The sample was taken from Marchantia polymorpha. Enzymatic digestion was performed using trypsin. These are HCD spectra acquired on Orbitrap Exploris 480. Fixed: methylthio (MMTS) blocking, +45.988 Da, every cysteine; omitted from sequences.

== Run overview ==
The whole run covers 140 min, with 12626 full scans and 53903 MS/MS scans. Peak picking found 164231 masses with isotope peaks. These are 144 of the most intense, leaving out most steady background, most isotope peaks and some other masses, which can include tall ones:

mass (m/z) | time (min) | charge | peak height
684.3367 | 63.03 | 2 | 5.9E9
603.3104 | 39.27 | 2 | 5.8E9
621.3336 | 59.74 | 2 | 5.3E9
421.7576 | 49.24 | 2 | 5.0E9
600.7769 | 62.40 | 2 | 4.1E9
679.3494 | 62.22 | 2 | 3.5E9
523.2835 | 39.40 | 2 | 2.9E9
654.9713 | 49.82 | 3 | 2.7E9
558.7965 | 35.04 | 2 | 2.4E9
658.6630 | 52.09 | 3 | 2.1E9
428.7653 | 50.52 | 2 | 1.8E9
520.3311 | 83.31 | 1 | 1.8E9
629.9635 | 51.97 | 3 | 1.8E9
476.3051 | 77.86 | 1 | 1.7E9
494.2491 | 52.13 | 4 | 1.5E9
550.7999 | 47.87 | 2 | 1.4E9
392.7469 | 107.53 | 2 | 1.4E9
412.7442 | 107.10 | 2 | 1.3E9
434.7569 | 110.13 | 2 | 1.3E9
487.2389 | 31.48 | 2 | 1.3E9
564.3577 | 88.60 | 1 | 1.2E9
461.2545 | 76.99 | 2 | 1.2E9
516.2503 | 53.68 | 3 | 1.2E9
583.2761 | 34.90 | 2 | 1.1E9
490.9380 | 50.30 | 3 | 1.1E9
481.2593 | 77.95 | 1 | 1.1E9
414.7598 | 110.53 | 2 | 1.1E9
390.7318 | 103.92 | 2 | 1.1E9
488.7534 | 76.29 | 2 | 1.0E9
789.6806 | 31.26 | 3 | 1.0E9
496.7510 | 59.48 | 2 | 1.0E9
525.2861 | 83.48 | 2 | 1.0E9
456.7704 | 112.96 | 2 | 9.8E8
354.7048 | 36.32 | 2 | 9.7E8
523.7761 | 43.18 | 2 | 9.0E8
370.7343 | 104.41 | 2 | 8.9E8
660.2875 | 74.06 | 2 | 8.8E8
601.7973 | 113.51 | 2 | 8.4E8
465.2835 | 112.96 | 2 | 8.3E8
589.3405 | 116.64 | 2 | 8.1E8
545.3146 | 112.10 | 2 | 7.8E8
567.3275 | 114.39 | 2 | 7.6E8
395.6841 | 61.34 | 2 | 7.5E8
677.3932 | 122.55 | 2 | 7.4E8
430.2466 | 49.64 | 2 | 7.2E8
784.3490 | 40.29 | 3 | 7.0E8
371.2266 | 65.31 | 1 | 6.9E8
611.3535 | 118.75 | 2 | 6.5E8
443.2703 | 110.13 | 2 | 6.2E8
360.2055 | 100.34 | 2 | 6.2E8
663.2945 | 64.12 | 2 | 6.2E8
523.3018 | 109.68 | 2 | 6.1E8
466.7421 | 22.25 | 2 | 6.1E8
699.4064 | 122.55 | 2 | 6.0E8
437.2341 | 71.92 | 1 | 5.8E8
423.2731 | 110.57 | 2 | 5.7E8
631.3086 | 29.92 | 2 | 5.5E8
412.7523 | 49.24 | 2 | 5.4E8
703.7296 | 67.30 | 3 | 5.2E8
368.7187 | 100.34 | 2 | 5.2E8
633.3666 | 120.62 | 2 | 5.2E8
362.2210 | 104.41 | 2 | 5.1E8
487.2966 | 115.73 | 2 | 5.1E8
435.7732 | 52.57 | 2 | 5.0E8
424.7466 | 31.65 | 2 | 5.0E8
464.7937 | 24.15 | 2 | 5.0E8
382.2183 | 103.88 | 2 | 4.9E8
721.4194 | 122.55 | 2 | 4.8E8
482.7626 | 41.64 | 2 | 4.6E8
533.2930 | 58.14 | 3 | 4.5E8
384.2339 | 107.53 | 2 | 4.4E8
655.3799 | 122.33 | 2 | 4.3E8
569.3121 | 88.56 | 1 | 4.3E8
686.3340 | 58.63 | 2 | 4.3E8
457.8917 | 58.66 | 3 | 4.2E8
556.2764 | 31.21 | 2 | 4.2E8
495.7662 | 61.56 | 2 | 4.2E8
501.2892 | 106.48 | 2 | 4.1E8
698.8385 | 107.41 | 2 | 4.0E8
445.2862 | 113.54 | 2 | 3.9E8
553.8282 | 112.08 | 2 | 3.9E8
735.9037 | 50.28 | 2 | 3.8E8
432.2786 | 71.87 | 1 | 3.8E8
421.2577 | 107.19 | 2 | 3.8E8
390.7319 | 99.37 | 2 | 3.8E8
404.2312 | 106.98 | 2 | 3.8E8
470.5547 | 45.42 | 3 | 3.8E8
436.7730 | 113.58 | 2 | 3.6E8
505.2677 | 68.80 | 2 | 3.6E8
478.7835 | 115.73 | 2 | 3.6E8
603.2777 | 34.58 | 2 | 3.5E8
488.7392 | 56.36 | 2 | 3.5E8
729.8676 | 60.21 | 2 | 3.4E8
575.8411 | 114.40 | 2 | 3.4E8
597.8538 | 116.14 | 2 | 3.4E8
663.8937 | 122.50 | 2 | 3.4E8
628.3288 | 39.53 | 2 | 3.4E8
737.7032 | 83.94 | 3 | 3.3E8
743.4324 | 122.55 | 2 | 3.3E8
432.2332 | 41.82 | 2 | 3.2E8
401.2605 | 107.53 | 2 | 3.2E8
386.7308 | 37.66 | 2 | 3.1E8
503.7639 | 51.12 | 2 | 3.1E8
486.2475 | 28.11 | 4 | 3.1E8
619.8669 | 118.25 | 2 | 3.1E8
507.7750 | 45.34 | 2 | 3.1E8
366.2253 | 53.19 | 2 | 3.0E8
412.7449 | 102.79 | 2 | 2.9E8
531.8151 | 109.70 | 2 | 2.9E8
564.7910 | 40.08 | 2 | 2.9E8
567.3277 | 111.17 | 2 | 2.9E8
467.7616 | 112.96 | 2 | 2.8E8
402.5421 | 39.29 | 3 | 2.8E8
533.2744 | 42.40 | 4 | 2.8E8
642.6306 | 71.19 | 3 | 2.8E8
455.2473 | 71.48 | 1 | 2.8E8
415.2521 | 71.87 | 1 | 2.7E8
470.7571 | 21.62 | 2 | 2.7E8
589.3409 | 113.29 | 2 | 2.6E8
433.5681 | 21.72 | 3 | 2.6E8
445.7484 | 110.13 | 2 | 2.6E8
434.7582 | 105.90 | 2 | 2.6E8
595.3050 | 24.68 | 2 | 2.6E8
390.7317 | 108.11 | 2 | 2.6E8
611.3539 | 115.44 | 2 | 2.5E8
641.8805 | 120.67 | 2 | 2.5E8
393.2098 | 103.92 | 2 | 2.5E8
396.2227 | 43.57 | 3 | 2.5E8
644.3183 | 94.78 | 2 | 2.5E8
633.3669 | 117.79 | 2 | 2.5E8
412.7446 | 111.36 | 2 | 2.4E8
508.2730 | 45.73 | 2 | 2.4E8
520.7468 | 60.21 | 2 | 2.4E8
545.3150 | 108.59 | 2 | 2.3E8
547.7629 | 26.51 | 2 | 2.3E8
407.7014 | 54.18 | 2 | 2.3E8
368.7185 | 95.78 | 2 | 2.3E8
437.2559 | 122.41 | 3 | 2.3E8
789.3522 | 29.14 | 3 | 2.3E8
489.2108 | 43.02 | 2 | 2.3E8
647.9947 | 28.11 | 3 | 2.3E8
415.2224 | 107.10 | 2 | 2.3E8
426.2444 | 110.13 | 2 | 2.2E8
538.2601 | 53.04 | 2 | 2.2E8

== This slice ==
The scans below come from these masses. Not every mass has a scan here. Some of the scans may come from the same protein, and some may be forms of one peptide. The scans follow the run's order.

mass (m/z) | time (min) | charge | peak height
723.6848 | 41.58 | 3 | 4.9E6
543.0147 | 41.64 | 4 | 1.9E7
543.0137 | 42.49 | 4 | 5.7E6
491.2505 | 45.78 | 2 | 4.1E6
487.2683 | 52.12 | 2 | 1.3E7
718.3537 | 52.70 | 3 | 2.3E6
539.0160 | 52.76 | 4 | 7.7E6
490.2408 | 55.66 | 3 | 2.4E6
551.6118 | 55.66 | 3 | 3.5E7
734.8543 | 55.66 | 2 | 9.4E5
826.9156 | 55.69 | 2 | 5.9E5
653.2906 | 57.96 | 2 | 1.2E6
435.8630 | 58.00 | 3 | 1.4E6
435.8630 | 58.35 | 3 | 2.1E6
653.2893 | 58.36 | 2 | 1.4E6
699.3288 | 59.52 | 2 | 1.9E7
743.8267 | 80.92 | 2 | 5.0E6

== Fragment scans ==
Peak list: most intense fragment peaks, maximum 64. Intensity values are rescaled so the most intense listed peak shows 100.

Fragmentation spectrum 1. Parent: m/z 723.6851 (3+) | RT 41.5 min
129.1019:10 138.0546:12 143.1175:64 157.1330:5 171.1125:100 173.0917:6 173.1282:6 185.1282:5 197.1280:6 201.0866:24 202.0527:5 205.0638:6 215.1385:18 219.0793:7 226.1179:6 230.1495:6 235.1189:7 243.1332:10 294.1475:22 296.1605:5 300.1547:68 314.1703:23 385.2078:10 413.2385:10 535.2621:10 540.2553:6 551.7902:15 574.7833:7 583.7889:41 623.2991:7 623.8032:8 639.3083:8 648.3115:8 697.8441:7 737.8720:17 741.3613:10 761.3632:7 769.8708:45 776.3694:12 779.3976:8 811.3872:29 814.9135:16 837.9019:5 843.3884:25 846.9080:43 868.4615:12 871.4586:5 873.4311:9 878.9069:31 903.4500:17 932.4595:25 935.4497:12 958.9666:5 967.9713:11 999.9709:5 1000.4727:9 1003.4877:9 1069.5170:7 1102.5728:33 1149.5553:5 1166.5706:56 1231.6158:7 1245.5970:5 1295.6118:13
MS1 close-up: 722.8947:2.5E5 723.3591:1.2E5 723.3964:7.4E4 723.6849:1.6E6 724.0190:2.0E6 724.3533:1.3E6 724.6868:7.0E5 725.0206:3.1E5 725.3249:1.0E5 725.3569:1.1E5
Marked peaks:
129.1019 y1-H2O
143.1175 a2
157.1330 internal LA-CO
171.1125 b2
173.0917 internal AE-CO
185.1282 internal LA
201.0866 internal AE
205.0638 internal M[+15.9949]G
215.1385 internal EL-CO
219.0793 internal AM[+15.9949]
230.1495 y2-CH4SO
235.1189 internal PH
243.1332 internal EL
294.1475 y2
296.1605 internal AEL-H2O
300.1547 b3
314.1703 internal AEL
385.2078 internal AELA
413.2385 b4
535.2621 y9^2+
551.7902 y10-CH4SO^2+
574.7833 y10-H2O^2+
583.7889 y10^2+
639.3083 y11-H2O^2+
648.3115 y11^2+
697.8441 y12^2+
737.8720 y14-CH4SO^2+
741.3613 y13^2+
761.3632 y14-NH3^2+
769.8708 y14^2+
776.3694 y6
811.3872 y15-CH4SO^2+
843.3884 y15^2+
846.9080 y16-CH4SO^2+
868.4615 y8-CH4SO
878.9069 y16^2+
903.4500 y17-CH4SO^2+
932.4595 y8
935.4497 y17^2+
967.9713 y18-CH4SO^2+
999.9709 y18^2+
1000.4727 y18^2+ 13C
1069.5170 y9
1102.5728 y10-CH4SO
1166.5706 y10
1231.6158 y11-CH4SO
1295.6118 y11
Candidates:
1. VAELAM[+15.9949]GSVEPHGVNRPDM[+15.9949]K (0.99)
Source protein: non-specific serine/threonine protein kinase (Mp_4g18390, A0AAF6BB89)

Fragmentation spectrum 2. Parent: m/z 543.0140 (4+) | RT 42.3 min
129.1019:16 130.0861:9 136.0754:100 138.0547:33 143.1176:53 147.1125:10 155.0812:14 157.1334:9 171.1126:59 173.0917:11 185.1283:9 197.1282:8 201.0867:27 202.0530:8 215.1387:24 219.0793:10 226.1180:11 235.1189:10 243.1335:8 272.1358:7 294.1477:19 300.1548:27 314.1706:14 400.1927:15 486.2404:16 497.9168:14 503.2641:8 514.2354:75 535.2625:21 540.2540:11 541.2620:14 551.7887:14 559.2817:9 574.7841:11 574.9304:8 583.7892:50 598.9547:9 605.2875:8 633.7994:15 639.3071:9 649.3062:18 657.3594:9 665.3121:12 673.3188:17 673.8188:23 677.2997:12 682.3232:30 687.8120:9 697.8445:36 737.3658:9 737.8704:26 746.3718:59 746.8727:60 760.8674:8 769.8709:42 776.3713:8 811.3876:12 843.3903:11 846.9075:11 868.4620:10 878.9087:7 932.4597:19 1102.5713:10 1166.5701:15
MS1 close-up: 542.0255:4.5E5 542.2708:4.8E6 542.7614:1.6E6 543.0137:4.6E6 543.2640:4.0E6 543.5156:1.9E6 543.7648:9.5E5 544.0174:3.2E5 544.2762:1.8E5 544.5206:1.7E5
Same neutral mass as scan 1, at another charge. Shared peaks include that scan's y8, y9^2+, y10, y10^2+, y12^2+, y14^2+, y15^2+ and y16^2+.
Marked peaks:
129.1019 y1-H2O
130.0861 y1-NH3
143.1176 a2
147.1125 y1
171.1126 b2
294.1477 y2
300.1548 b3
314.1706 internal AEL
503.2641 y9-CH4SO^2+
535.2625 y9^2+
551.7887 y10-CH4SO^2+
574.7841 y10-H2O^2+
583.7892 y10^2+
639.3071 y11-H2O^2+
697.8445 y12^2+
737.8704 y14-CH4SO^2+
760.8674 y14-H2O^2+
769.8709 y14^2+
776.3713 y6
811.3876 y15-CH4SO^2+
843.3903 y15^2+
846.9075 y16-CH4SO^2+
868.4620 y8-CH4SO
878.9087 y16^2+
932.4597 y8
1102.5713 y10-CH4SO
1166.5701 y10
Candidates:
1. VAELAM[+15.9949]GSVEPHGVNRPDM[+15.9949]K (0.99)
Source protein: non-specific serine/threonine protein kinase (Mp_4g18390, A0AAF6BB89)

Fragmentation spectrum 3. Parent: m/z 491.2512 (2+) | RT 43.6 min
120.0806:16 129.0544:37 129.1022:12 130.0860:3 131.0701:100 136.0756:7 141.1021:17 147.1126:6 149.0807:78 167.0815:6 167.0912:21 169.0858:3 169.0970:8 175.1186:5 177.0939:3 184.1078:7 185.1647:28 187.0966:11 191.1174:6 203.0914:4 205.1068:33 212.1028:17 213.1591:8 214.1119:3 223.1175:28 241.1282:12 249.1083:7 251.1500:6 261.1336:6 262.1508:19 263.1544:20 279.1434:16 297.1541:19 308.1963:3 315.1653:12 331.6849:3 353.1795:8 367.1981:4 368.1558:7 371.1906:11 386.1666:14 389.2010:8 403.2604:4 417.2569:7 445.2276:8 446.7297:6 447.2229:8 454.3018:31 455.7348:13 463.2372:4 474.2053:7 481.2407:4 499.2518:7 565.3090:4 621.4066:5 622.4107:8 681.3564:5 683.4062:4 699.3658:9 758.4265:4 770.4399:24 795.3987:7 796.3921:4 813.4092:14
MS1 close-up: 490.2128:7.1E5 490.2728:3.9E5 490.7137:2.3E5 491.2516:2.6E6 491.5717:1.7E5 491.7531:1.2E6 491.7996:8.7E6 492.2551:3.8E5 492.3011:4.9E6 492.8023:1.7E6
Marked peaks:
141.1021 a2
169.0970 b2
249.1083 y2
368.1558 y3-H2O
386.1666 y3
446.7297 y8-H2O^2+
447.2229 y8-NH3^2+
455.7348 y8^2+
481.2407 y4-H2O
499.2518 y4
681.3564 y6-H2O
699.3658 y6
795.3987 y7-H2O
813.4092 y7
Candidates:
1. APNSILHTE (0.99)
Source protein: non-specific serine/threonine protein kinase (Mp_4g18390, A0AAF6BB89)

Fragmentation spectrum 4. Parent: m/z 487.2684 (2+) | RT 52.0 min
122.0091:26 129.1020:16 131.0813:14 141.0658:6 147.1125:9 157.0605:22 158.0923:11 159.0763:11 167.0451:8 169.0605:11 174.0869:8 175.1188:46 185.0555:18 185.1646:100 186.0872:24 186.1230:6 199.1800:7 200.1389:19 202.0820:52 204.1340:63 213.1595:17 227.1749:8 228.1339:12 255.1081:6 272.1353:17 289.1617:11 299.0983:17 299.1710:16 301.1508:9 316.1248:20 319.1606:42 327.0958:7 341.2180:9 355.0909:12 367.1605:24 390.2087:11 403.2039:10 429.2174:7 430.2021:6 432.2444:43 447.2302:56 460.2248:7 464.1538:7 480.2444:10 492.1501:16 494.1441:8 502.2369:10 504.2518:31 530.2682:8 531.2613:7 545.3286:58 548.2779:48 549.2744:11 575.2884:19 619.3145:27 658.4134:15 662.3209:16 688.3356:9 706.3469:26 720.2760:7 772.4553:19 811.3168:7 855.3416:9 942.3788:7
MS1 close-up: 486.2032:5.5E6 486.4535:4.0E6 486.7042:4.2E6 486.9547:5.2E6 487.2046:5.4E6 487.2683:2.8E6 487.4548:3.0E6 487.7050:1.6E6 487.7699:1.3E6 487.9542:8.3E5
Marked peaks:
129.1020 y1-H2O
147.1125 y1
174.0869 a2
185.0555 b2-NH3
186.1230 y2-H2O
202.0820 b2
204.1340 y2
299.0983 b3-NH3
301.1508 y3-H2O
316.1248 b3
319.1606 y3
341.2180 internal NIL
432.2444 y4
545.3286 y5
658.4134 y6
772.4553 y7
Candidates:
1. SNNILLN[+0.9840]GK (0.99)
Source protein: non-specific serine/threonine protein kinase (Mp_4g18390, A0AAF6BB89)

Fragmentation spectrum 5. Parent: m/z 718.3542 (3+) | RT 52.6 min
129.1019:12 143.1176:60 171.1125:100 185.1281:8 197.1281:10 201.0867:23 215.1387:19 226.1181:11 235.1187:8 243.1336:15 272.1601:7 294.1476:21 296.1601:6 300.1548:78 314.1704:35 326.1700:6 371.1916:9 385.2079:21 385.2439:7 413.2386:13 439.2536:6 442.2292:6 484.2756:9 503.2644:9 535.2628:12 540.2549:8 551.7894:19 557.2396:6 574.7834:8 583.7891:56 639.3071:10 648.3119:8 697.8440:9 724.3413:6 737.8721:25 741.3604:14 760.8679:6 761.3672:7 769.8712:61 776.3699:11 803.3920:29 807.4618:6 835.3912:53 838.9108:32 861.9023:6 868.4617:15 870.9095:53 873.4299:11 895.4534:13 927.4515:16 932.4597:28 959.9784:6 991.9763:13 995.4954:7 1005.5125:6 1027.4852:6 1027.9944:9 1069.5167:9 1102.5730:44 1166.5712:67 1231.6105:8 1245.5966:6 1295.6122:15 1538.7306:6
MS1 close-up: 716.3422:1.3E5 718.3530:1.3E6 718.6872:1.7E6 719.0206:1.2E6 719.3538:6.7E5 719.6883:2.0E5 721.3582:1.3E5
Relative to scan 2, this peptide measures about 15.99 Da lighter. Recurring here: that scan's y2, y6, y8, y9^2+, y10, y10^2+, y12^2+ and y14^2+. Shifted by that mass, divided by the ion's charge: scan 2's y15^2+ to 835.3912, y16^2+ to 870.9095.
Marked peaks:
129.1019 y1-H2O
143.1176 a2
171.1125 b2
185.1281 internal LA
201.0867 internal AE
215.1387 internal EL-CO
235.1187 internal PH
243.1336 internal EL
272.1601 a3
294.1476 y2
296.1601 internal AEL-H2O
300.1548 b3
314.1704 internal AEL
326.1700 internal VEP
385.2079 internal AELA
385.2439 a4
413.2386 b4
442.2292 y4-CH4SO
484.2756 b5
503.2644 y9-CH4SO^2+
535.2628 y9^2+
551.7894 y10-CH4SO^2+
574.7834 y10-H2O^2+
583.7891 y10^2+
639.3071 y11-H2O^2+
648.3119 y11^2+
697.8440 y12^2+
737.8721 y14-CH4SO^2+
741.3604 y13^2+
760.8679 y14-H2O^2+
761.3672 y14-H2O^2+ 13C
769.8712 y14^2+
776.3699 y6
803.3920 y15-CH4SO^2+
835.3912 y15^2+
838.9108 y16-CH4SO^2+
861.9023 y16-H2O^2+
868.4617 y8-CH4SO
870.9095 y16^2+
895.4534 y17-CH4SO^2+
927.4515 y17^2+
932.4597 y8
959.9784 y18-CH4SO^2+
991.9763 y18^2+
995.4954 y19-CH4SO^2+
1027.4852 y19^2+
1027.9944 y19^2+ 13C
1069.5167 y9
1102.5730 y10-CH4SO
1166.5712 y10
1231.6105 y11-CH4SO
1295.6122 y11
1538.7306 y14
Candidates:
1. VAELAMGSVEPHGVNRPDM[+15.9949]K (0.99)
Source protein: non-specific serine/threonine protein kinase (Mp_4g18390, A0AAF6BB89)

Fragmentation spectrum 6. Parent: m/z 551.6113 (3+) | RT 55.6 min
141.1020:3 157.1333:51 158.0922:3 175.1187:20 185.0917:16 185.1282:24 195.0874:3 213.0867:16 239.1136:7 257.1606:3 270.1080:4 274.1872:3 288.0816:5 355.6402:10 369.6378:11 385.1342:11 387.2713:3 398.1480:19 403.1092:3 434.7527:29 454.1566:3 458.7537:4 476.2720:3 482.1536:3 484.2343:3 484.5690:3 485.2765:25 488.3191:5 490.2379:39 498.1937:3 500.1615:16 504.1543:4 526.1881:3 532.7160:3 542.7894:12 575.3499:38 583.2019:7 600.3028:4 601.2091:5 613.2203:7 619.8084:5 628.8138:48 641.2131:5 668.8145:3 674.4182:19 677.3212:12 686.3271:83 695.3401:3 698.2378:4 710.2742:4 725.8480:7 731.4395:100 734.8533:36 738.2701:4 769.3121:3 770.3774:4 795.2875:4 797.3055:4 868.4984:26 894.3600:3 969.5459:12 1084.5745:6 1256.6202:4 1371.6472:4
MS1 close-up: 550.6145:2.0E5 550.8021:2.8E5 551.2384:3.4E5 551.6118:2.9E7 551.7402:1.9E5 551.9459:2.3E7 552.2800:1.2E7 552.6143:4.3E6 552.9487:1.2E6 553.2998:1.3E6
Marked peaks:
157.1333 a2
158.0922 y1-NH3
175.1187 y1
185.0917 internal PD-CO
185.1282 b2
195.0874 internal HG
213.0867 internal PD
239.1136 internal TH
257.1606 y2-NH3
270.1080 internal PDG
274.1872 y2
288.0816 internal DGD
385.1342 internal PDGD
387.2713 y3
403.1092 internal DGDD
434.7527 y8^2+
476.2720 y9-H2O^2+
485.2765 y9^2+
488.3191 y4
490.2379 y14^3+
500.1615 internal PDGDD
542.7894 y10^2+
575.3499 y5
600.3028 y11^2+
601.2091 internal PDGDDT
619.8084 y12-H2O^2+
628.8138 y12^2+
674.4182 y6
677.3212 y13-H2O^2+
686.3271 y13^2+
725.8480 y14-H2O^2+
731.4395 y7
734.8533 y14^2+
770.3774 y15^2+
868.4984 y8
969.5459 y9
1084.5745 y10
1256.6202 y12
1371.6472 y13
Candidates:
1. LAPDGDDTHGVSTLVR (0.99)
Source protein: non-specific serine/threonine protein kinase (Mp_4g18390, A0AAF6BB89)

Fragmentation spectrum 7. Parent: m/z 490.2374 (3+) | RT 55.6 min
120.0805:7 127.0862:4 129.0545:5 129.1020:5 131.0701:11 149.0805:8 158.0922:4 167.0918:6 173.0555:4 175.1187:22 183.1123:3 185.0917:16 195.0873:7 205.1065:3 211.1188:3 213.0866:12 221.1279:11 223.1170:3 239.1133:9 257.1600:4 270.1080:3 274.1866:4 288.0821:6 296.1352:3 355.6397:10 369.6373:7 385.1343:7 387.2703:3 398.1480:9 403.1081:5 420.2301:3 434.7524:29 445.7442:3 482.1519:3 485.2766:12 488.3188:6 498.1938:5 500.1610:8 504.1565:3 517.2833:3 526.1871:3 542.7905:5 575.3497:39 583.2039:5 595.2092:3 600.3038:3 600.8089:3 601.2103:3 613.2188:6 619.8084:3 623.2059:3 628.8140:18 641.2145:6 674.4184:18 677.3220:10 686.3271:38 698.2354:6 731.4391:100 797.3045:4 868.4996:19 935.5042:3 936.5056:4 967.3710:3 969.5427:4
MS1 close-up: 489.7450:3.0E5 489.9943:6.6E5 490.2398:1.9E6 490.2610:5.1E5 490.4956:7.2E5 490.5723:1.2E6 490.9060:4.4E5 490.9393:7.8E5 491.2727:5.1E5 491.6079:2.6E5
Against scan 6, this peptide measures about 184.12 Da lighter. The two peak together, so the shorter may have broken off the longer in the ion source. Recurring here: that scan's y8, y8^2+, y9, y9^2+, y10^2+, y11^2+, y12^2+ and y13^2+.
Marked peaks:
158.0922 y1-NH3
167.0918 internal HG-CO
173.0555 internal DG
175.1187 y1
185.0917 a2
195.0873 internal HG
211.1188 internal TH-CO
213.0866 b2
239.1133 internal TH
257.1600 y2-NH3
270.1080 b3
274.1866 y2
288.0821 internal DGD
296.1352 internal THG
369.6373 b7^2+
385.1343 b4
387.2703 y3
398.1480 b8^2+
403.1081 internal DGDD
434.7524 y8^2+
482.1519 b5-H2O
485.2766 y9^2+
488.3188 y4
500.1610 b5
542.7905 y10^2+
575.3497 y5
583.2039 b6-H2O
600.3038 y11^2+
600.8089 y11^2+ 13C
601.2103 b6
619.8084 y12-H2O^2+
628.8140 y12^2+
674.4184 y6
677.3220 y13-H2O^2+
686.3271 y13^2+
731.4391 y7
868.4996 y8
969.5427 y9
Candidates:
1. PDGDDTHGVSTLVR (0.99)
Source protein: non-specific serine/threonine protein kinase (Mp_4g18390, A0AAF6BB89)

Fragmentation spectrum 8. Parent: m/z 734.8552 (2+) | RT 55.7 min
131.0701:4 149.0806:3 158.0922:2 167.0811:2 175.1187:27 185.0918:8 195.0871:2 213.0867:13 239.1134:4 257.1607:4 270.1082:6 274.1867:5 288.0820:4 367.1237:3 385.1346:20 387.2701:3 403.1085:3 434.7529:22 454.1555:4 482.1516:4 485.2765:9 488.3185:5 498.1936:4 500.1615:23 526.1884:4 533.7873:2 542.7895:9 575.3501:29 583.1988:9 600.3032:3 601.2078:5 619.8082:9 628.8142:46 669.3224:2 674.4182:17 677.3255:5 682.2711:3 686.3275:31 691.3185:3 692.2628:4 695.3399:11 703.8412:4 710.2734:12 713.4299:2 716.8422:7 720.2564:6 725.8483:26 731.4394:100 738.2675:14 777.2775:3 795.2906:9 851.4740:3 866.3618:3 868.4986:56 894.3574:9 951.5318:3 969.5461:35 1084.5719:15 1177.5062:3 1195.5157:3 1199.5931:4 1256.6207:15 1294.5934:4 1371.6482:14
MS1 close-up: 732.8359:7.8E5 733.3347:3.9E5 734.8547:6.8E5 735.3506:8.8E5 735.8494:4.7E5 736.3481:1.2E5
Same neutral mass as scan 7, at another charge and at about the same time. Recurring here: that scan's y8, y8^2+, y9, y9^2+, y10^2+, y11^2+, y12^2+ and y13^2+.
Marked peaks:
158.0922 y1-NH3
175.1187 y1
185.0918 a2
195.0871 internal HG
213.0867 b2
239.1134 internal TH
257.1607 y2-NH3
270.1082 b3
274.1867 y2
288.0820 internal DGD
367.1237 b4-H2O
385.1346 b4
387.2701 y3
403.1085 internal DGDD
434.7529 y8^2+
482.1516 b5-H2O
485.2765 y9^2+
488.3185 y4
500.1615 b5
533.7873 y10-H2O^2+
542.7895 y10^2+
575.3501 y5
583.1988 b6-H2O
600.3032 y11^2+
601.2078 b6
619.8082 y12-H2O^2+
628.8142 y12^2+
674.4182 y6
677.3255 y13-H2O^2+
686.3275 y13^2+
710.2734 a7
713.4299 y7-H2O
720.2564 b7-H2O
725.8483 p-H2O^2+
731.4394 y7
738.2675 b7
777.2775 b8-H2O
795.2906 b8
851.4740 y8-NH3
866.3618 a9
868.4986 y8
894.3574 b9
951.5318 y9-H2O
969.5461 y9
1084.5719 y10
1177.5062 b12-H2O
1195.5157 b12
1199.5931 y11
1256.6207 y12
1294.5934 b13
1371.6482 y13
Candidates:
1. PDGDDTHGVSTLVR (0.99)
Source protein: non-specific serine/threonine protein kinase (Mp_4g18390, A0AAF6BB89)

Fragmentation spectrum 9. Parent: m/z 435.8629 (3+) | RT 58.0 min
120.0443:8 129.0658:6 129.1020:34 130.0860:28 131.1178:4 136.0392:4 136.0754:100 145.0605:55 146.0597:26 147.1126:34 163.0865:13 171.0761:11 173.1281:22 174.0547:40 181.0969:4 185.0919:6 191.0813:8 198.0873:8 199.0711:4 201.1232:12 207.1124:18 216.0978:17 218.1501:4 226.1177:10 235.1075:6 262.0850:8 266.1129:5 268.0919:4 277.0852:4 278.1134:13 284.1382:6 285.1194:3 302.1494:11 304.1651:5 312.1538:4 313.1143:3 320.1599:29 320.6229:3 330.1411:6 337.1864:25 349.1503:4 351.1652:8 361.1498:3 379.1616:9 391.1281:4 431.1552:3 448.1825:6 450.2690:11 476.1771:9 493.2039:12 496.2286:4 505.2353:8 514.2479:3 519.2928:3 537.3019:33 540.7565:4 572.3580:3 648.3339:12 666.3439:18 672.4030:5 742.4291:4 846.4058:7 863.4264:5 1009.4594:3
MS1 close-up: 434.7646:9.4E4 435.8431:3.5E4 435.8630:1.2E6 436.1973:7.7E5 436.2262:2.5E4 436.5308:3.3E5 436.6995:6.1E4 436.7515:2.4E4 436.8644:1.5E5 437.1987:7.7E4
Marked peaks:
129.0658 internal GA
129.1020 y1-H2O
130.0860 y1-NH3
136.0754 immonium Y
145.0605 b2
147.1126 y1
173.1281 internal SL-CO
198.0873 b3-H2O
201.1232 internal SL
207.1124 internal AY-CO
216.0978 b3
235.1075 internal AY
262.0850 internal NM[+15.9949]
277.0852 internal M[+15.9949]E
278.1134 internal YN
304.1651 internal LW[+3.9949]
320.1599 y2-NH3
337.1864 y2
349.1503 internal AYN
351.1652 a4
361.1498 b4-H2O
379.1616 b4
391.1281 internal NM[+15.9949]E
450.2690 y3
476.1771 b5-NH3
493.2039 b5
519.2928 y4-H2O
537.3019 y4
648.3339 y5-H2O
666.3439 y5
863.4264 y7-CH4SO
Candidates:
1. SGAYNM[+15.9949]ESLW[+3.9949]K (0.90)
Source protein: non-specific serine/threonine protein kinase (Mp_4g18390, A0AAF6BB89)

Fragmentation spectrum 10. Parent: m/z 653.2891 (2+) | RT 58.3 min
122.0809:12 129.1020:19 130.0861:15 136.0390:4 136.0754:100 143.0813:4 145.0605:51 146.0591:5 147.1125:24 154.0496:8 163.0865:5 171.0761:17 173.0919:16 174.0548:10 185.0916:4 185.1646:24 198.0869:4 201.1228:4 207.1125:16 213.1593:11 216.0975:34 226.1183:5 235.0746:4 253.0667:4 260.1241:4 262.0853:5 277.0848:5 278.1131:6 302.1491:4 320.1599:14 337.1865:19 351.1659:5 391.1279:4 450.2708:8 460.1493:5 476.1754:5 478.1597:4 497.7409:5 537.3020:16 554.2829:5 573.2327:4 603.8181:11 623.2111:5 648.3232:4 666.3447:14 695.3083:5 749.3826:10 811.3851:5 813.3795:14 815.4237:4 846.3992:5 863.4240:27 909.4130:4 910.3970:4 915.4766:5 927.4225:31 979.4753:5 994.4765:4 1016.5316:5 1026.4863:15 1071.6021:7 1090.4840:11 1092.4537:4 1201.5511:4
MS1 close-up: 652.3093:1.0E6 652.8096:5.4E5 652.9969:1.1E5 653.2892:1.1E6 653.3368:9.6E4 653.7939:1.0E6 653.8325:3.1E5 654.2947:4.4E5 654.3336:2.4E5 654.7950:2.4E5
The same neutral mass as scan 9, at another charge and at about the same time. Recurring here: scan 9's b2, b3, y1, y2, y3, y4 and y5.
Marked peaks:
129.1020 y1-H2O
130.0861 y1-NH3
136.0754 immonium Y
145.0605 b2
147.1125 y1
198.0869 b3-H2O
201.1228 internal SL
216.0975 b3
262.0853 internal NM[+15.9949]
277.0848 internal M[+15.9949]E
278.1131 internal YN
320.1599 y2-NH3
337.1865 y2
391.1279 internal NM[+15.9949]E
450.2708 y3
476.1754 b5-NH3
478.1597 internal NM[+15.9949]ES
537.3020 y4
623.2111 b6-NH3
666.3447 y5
749.3826 y6-CH4SO
813.3795 y6
863.4240 y7-CH4SO
909.4130 y7-H2O
910.3970 y7-NH3
927.4225 y7
1026.4863 y8-CH4SO
1090.4840 y8
Candidates:
1. SGAYNM[+15.9949]ESLW[+3.9949]K (0.90)
Source protein: non-specific serine/threonine protein kinase (Mp_4g18390, A0AAF6BB89)

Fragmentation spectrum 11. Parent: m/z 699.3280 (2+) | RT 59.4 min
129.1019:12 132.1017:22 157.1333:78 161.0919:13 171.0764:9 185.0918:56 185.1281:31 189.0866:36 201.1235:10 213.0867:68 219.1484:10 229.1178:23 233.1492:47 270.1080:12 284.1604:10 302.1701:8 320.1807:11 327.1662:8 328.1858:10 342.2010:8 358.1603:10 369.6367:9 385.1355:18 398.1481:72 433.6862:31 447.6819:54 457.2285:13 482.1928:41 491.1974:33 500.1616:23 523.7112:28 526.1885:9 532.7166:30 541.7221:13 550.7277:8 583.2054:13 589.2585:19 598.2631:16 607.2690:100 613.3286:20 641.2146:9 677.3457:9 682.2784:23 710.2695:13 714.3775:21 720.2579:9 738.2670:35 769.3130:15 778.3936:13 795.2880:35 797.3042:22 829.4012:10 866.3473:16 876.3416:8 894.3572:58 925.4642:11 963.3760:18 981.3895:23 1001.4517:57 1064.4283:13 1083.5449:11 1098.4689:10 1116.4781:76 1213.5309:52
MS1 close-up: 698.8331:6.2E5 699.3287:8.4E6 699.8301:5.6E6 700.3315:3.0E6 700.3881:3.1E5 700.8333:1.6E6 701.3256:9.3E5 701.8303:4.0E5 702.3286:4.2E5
Relative to scan 6, this peptide measures about 255.17 Da lighter. Shared peaks include that scan's b2. Shifted by that mass: scan 6's y3 to 132.1017 (y1 here), y4 to 233.1492 (y2 here), y5 to 320.1807 (y3 here), y8 to 613.3286 (y6 here), y9 to 714.3775 (y7 here).
Marked peaks:
132.1017 y1
157.1333 a2
185.1281 b2
233.1492 y2
270.1080 internal PDG
302.1701 y3-H2O
320.1807 y3
385.1355 internal PDGD
500.1616 internal PDGDD
598.2631 y12-H2O^2+
607.2690 y12^2+
613.3286 y6
714.3775 y7
829.4012 y8
1001.4517 y10
1098.4689 y11-H2O
1116.4781 y11
1213.5309 y12
Candidates:
1. LAPDGDDTHGVSTL (0.99)
Source protein: non-specific serine/threonine protein kinase (Mp_4g18390, A0AAF6BB89)

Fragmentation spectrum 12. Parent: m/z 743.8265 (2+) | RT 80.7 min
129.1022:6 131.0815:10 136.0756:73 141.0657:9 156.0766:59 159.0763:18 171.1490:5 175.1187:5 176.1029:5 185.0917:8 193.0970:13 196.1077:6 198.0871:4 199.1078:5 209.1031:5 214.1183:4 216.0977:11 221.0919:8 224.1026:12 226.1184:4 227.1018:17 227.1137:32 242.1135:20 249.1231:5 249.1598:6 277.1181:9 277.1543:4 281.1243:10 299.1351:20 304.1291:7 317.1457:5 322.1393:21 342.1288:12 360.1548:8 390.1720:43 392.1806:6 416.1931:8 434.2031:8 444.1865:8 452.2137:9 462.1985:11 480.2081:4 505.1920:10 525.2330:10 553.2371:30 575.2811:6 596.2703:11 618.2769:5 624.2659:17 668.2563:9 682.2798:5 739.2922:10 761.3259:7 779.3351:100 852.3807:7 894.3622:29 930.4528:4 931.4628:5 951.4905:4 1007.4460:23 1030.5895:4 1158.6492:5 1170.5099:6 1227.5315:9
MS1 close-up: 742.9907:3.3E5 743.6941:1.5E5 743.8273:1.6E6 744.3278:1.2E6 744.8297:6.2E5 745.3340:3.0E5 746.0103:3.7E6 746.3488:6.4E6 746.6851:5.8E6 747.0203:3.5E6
Marked peaks:
131.0815 a2
136.0756 immonium Y
141.0657 b2-H2O
156.0766 y1
159.0763 b2
193.0970 internal GY-CO
199.1078 internal PE-CO
209.1031 y2-H2O
221.0919 internal GY
227.1018 internal PE
227.1137 y2
242.1135 b3-H2O
249.1598 internal YL-CO
277.1543 internal YL
299.1351 b4-H2O
304.1291 internal TGY-H2O
317.1457 b4
322.1393 internal TGY
342.1288 internal DPE
392.1806 internal YLD
452.2137 a5
462.1985 b5-H2O
480.2081 b5
505.1920 internal DPEY
553.2371 y4
575.2811 b6-H2O
624.2659 internal PEYYA
682.2798 y5
761.3259 y6-H2O
779.3351 y6
894.3622 y7
1007.4460 y8
1170.5099 y9
1227.5315 y10
Candidates:
1. GTTGYLDPEYYAH (0.99)
Source protein: non-specific serine/threonine protein kinase (Mp_4g18390, A0AAF6BB89)

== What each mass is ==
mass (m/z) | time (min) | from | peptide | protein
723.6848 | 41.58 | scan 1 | VAELAM[+15.9949]GSVEPHGVNRPDM[+15.9949]K | non-specific serine/threonine protein kinase (A0AAF6BB89)
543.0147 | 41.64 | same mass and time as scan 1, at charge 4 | VAELAM[+15.9949]GSVEPHGVNRPDM[+15.9949]K | non-specific serine/threonine protein kinase (A0AAF6BB89)
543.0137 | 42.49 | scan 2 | VAELAM[+15.9949]GSVEPHGVNRPDM[+15.9949]K | non-specific serine/threonine protein kinase (A0AAF6BB89)
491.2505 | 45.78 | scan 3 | APNSILHTE | non-specific serine/threonine protein kinase (A0AAF6BB89)
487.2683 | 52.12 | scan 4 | SNNILLN[+0.9840]GK | non-specific serine/threonine protein kinase (A0AAF6BB89)
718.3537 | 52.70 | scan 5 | VAELAMGSVEPHGVNRPDM[+15.9949]K | non-specific serine/threonine protein kinase (A0AAF6BB89)
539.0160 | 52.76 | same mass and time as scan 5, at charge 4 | VAELAMGSVEPHGVNRPDM[+15.9949]K | non-specific serine/threonine protein kinase (A0AAF6BB89)
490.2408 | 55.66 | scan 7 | PDGDDTHGVSTLVR | non-specific serine/threonine protein kinase (A0AAF6BB89)
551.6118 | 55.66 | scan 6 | LAPDGDDTHGVSTLVR | non-specific serine/threonine protein kinase (A0AAF6BB89)
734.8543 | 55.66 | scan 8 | PDGDDTHGVSTLVR | non-specific serine/threonine protein kinase (A0AAF6BB89)
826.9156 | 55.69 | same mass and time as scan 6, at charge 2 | LAPDGDDTHGVSTLVR | non-specific serine/threonine protein kinase (A0AAF6BB89)
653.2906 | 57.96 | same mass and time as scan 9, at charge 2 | SGAYNM[+15.9949]ESLW[+3.9949]K | non-specific serine/threonine protein kinase (A0AAF6BB89)
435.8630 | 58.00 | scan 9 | SGAYNM[+15.9949]ESLW[+3.9949]K | non-specific serine/threonine protein kinase (A0AAF6BB89)
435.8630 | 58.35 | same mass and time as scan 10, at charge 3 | SGAYNM[+15.9949]ESLW[+3.9949]K | non-specific serine/threonine protein kinase (A0AAF6BB89)
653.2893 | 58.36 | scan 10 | SGAYNM[+15.9949]ESLW[+3.9949]K | non-specific serine/threonine protein kinase (A0AAF6BB89)
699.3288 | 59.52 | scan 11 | LAPDGDDTHGVSTL | non-specific serine/threonine protein kinase (A0AAF6BB89)
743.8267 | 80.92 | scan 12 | GTTGYLDPEYYAH | non-specific serine/threonine protein kinase (A0AAF6BB89)

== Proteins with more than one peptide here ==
- Scans 1, 2, 3, 4, 5, 6, 7, 8, 9, 10, 11 and 12: 8 peptides of non-specific serine/threonine protein kinase (Mp_4g18390, A0AAF6BB89). These scans cover residues 753-761, 774-802, 826-834 and 863-893 of its 983 residues.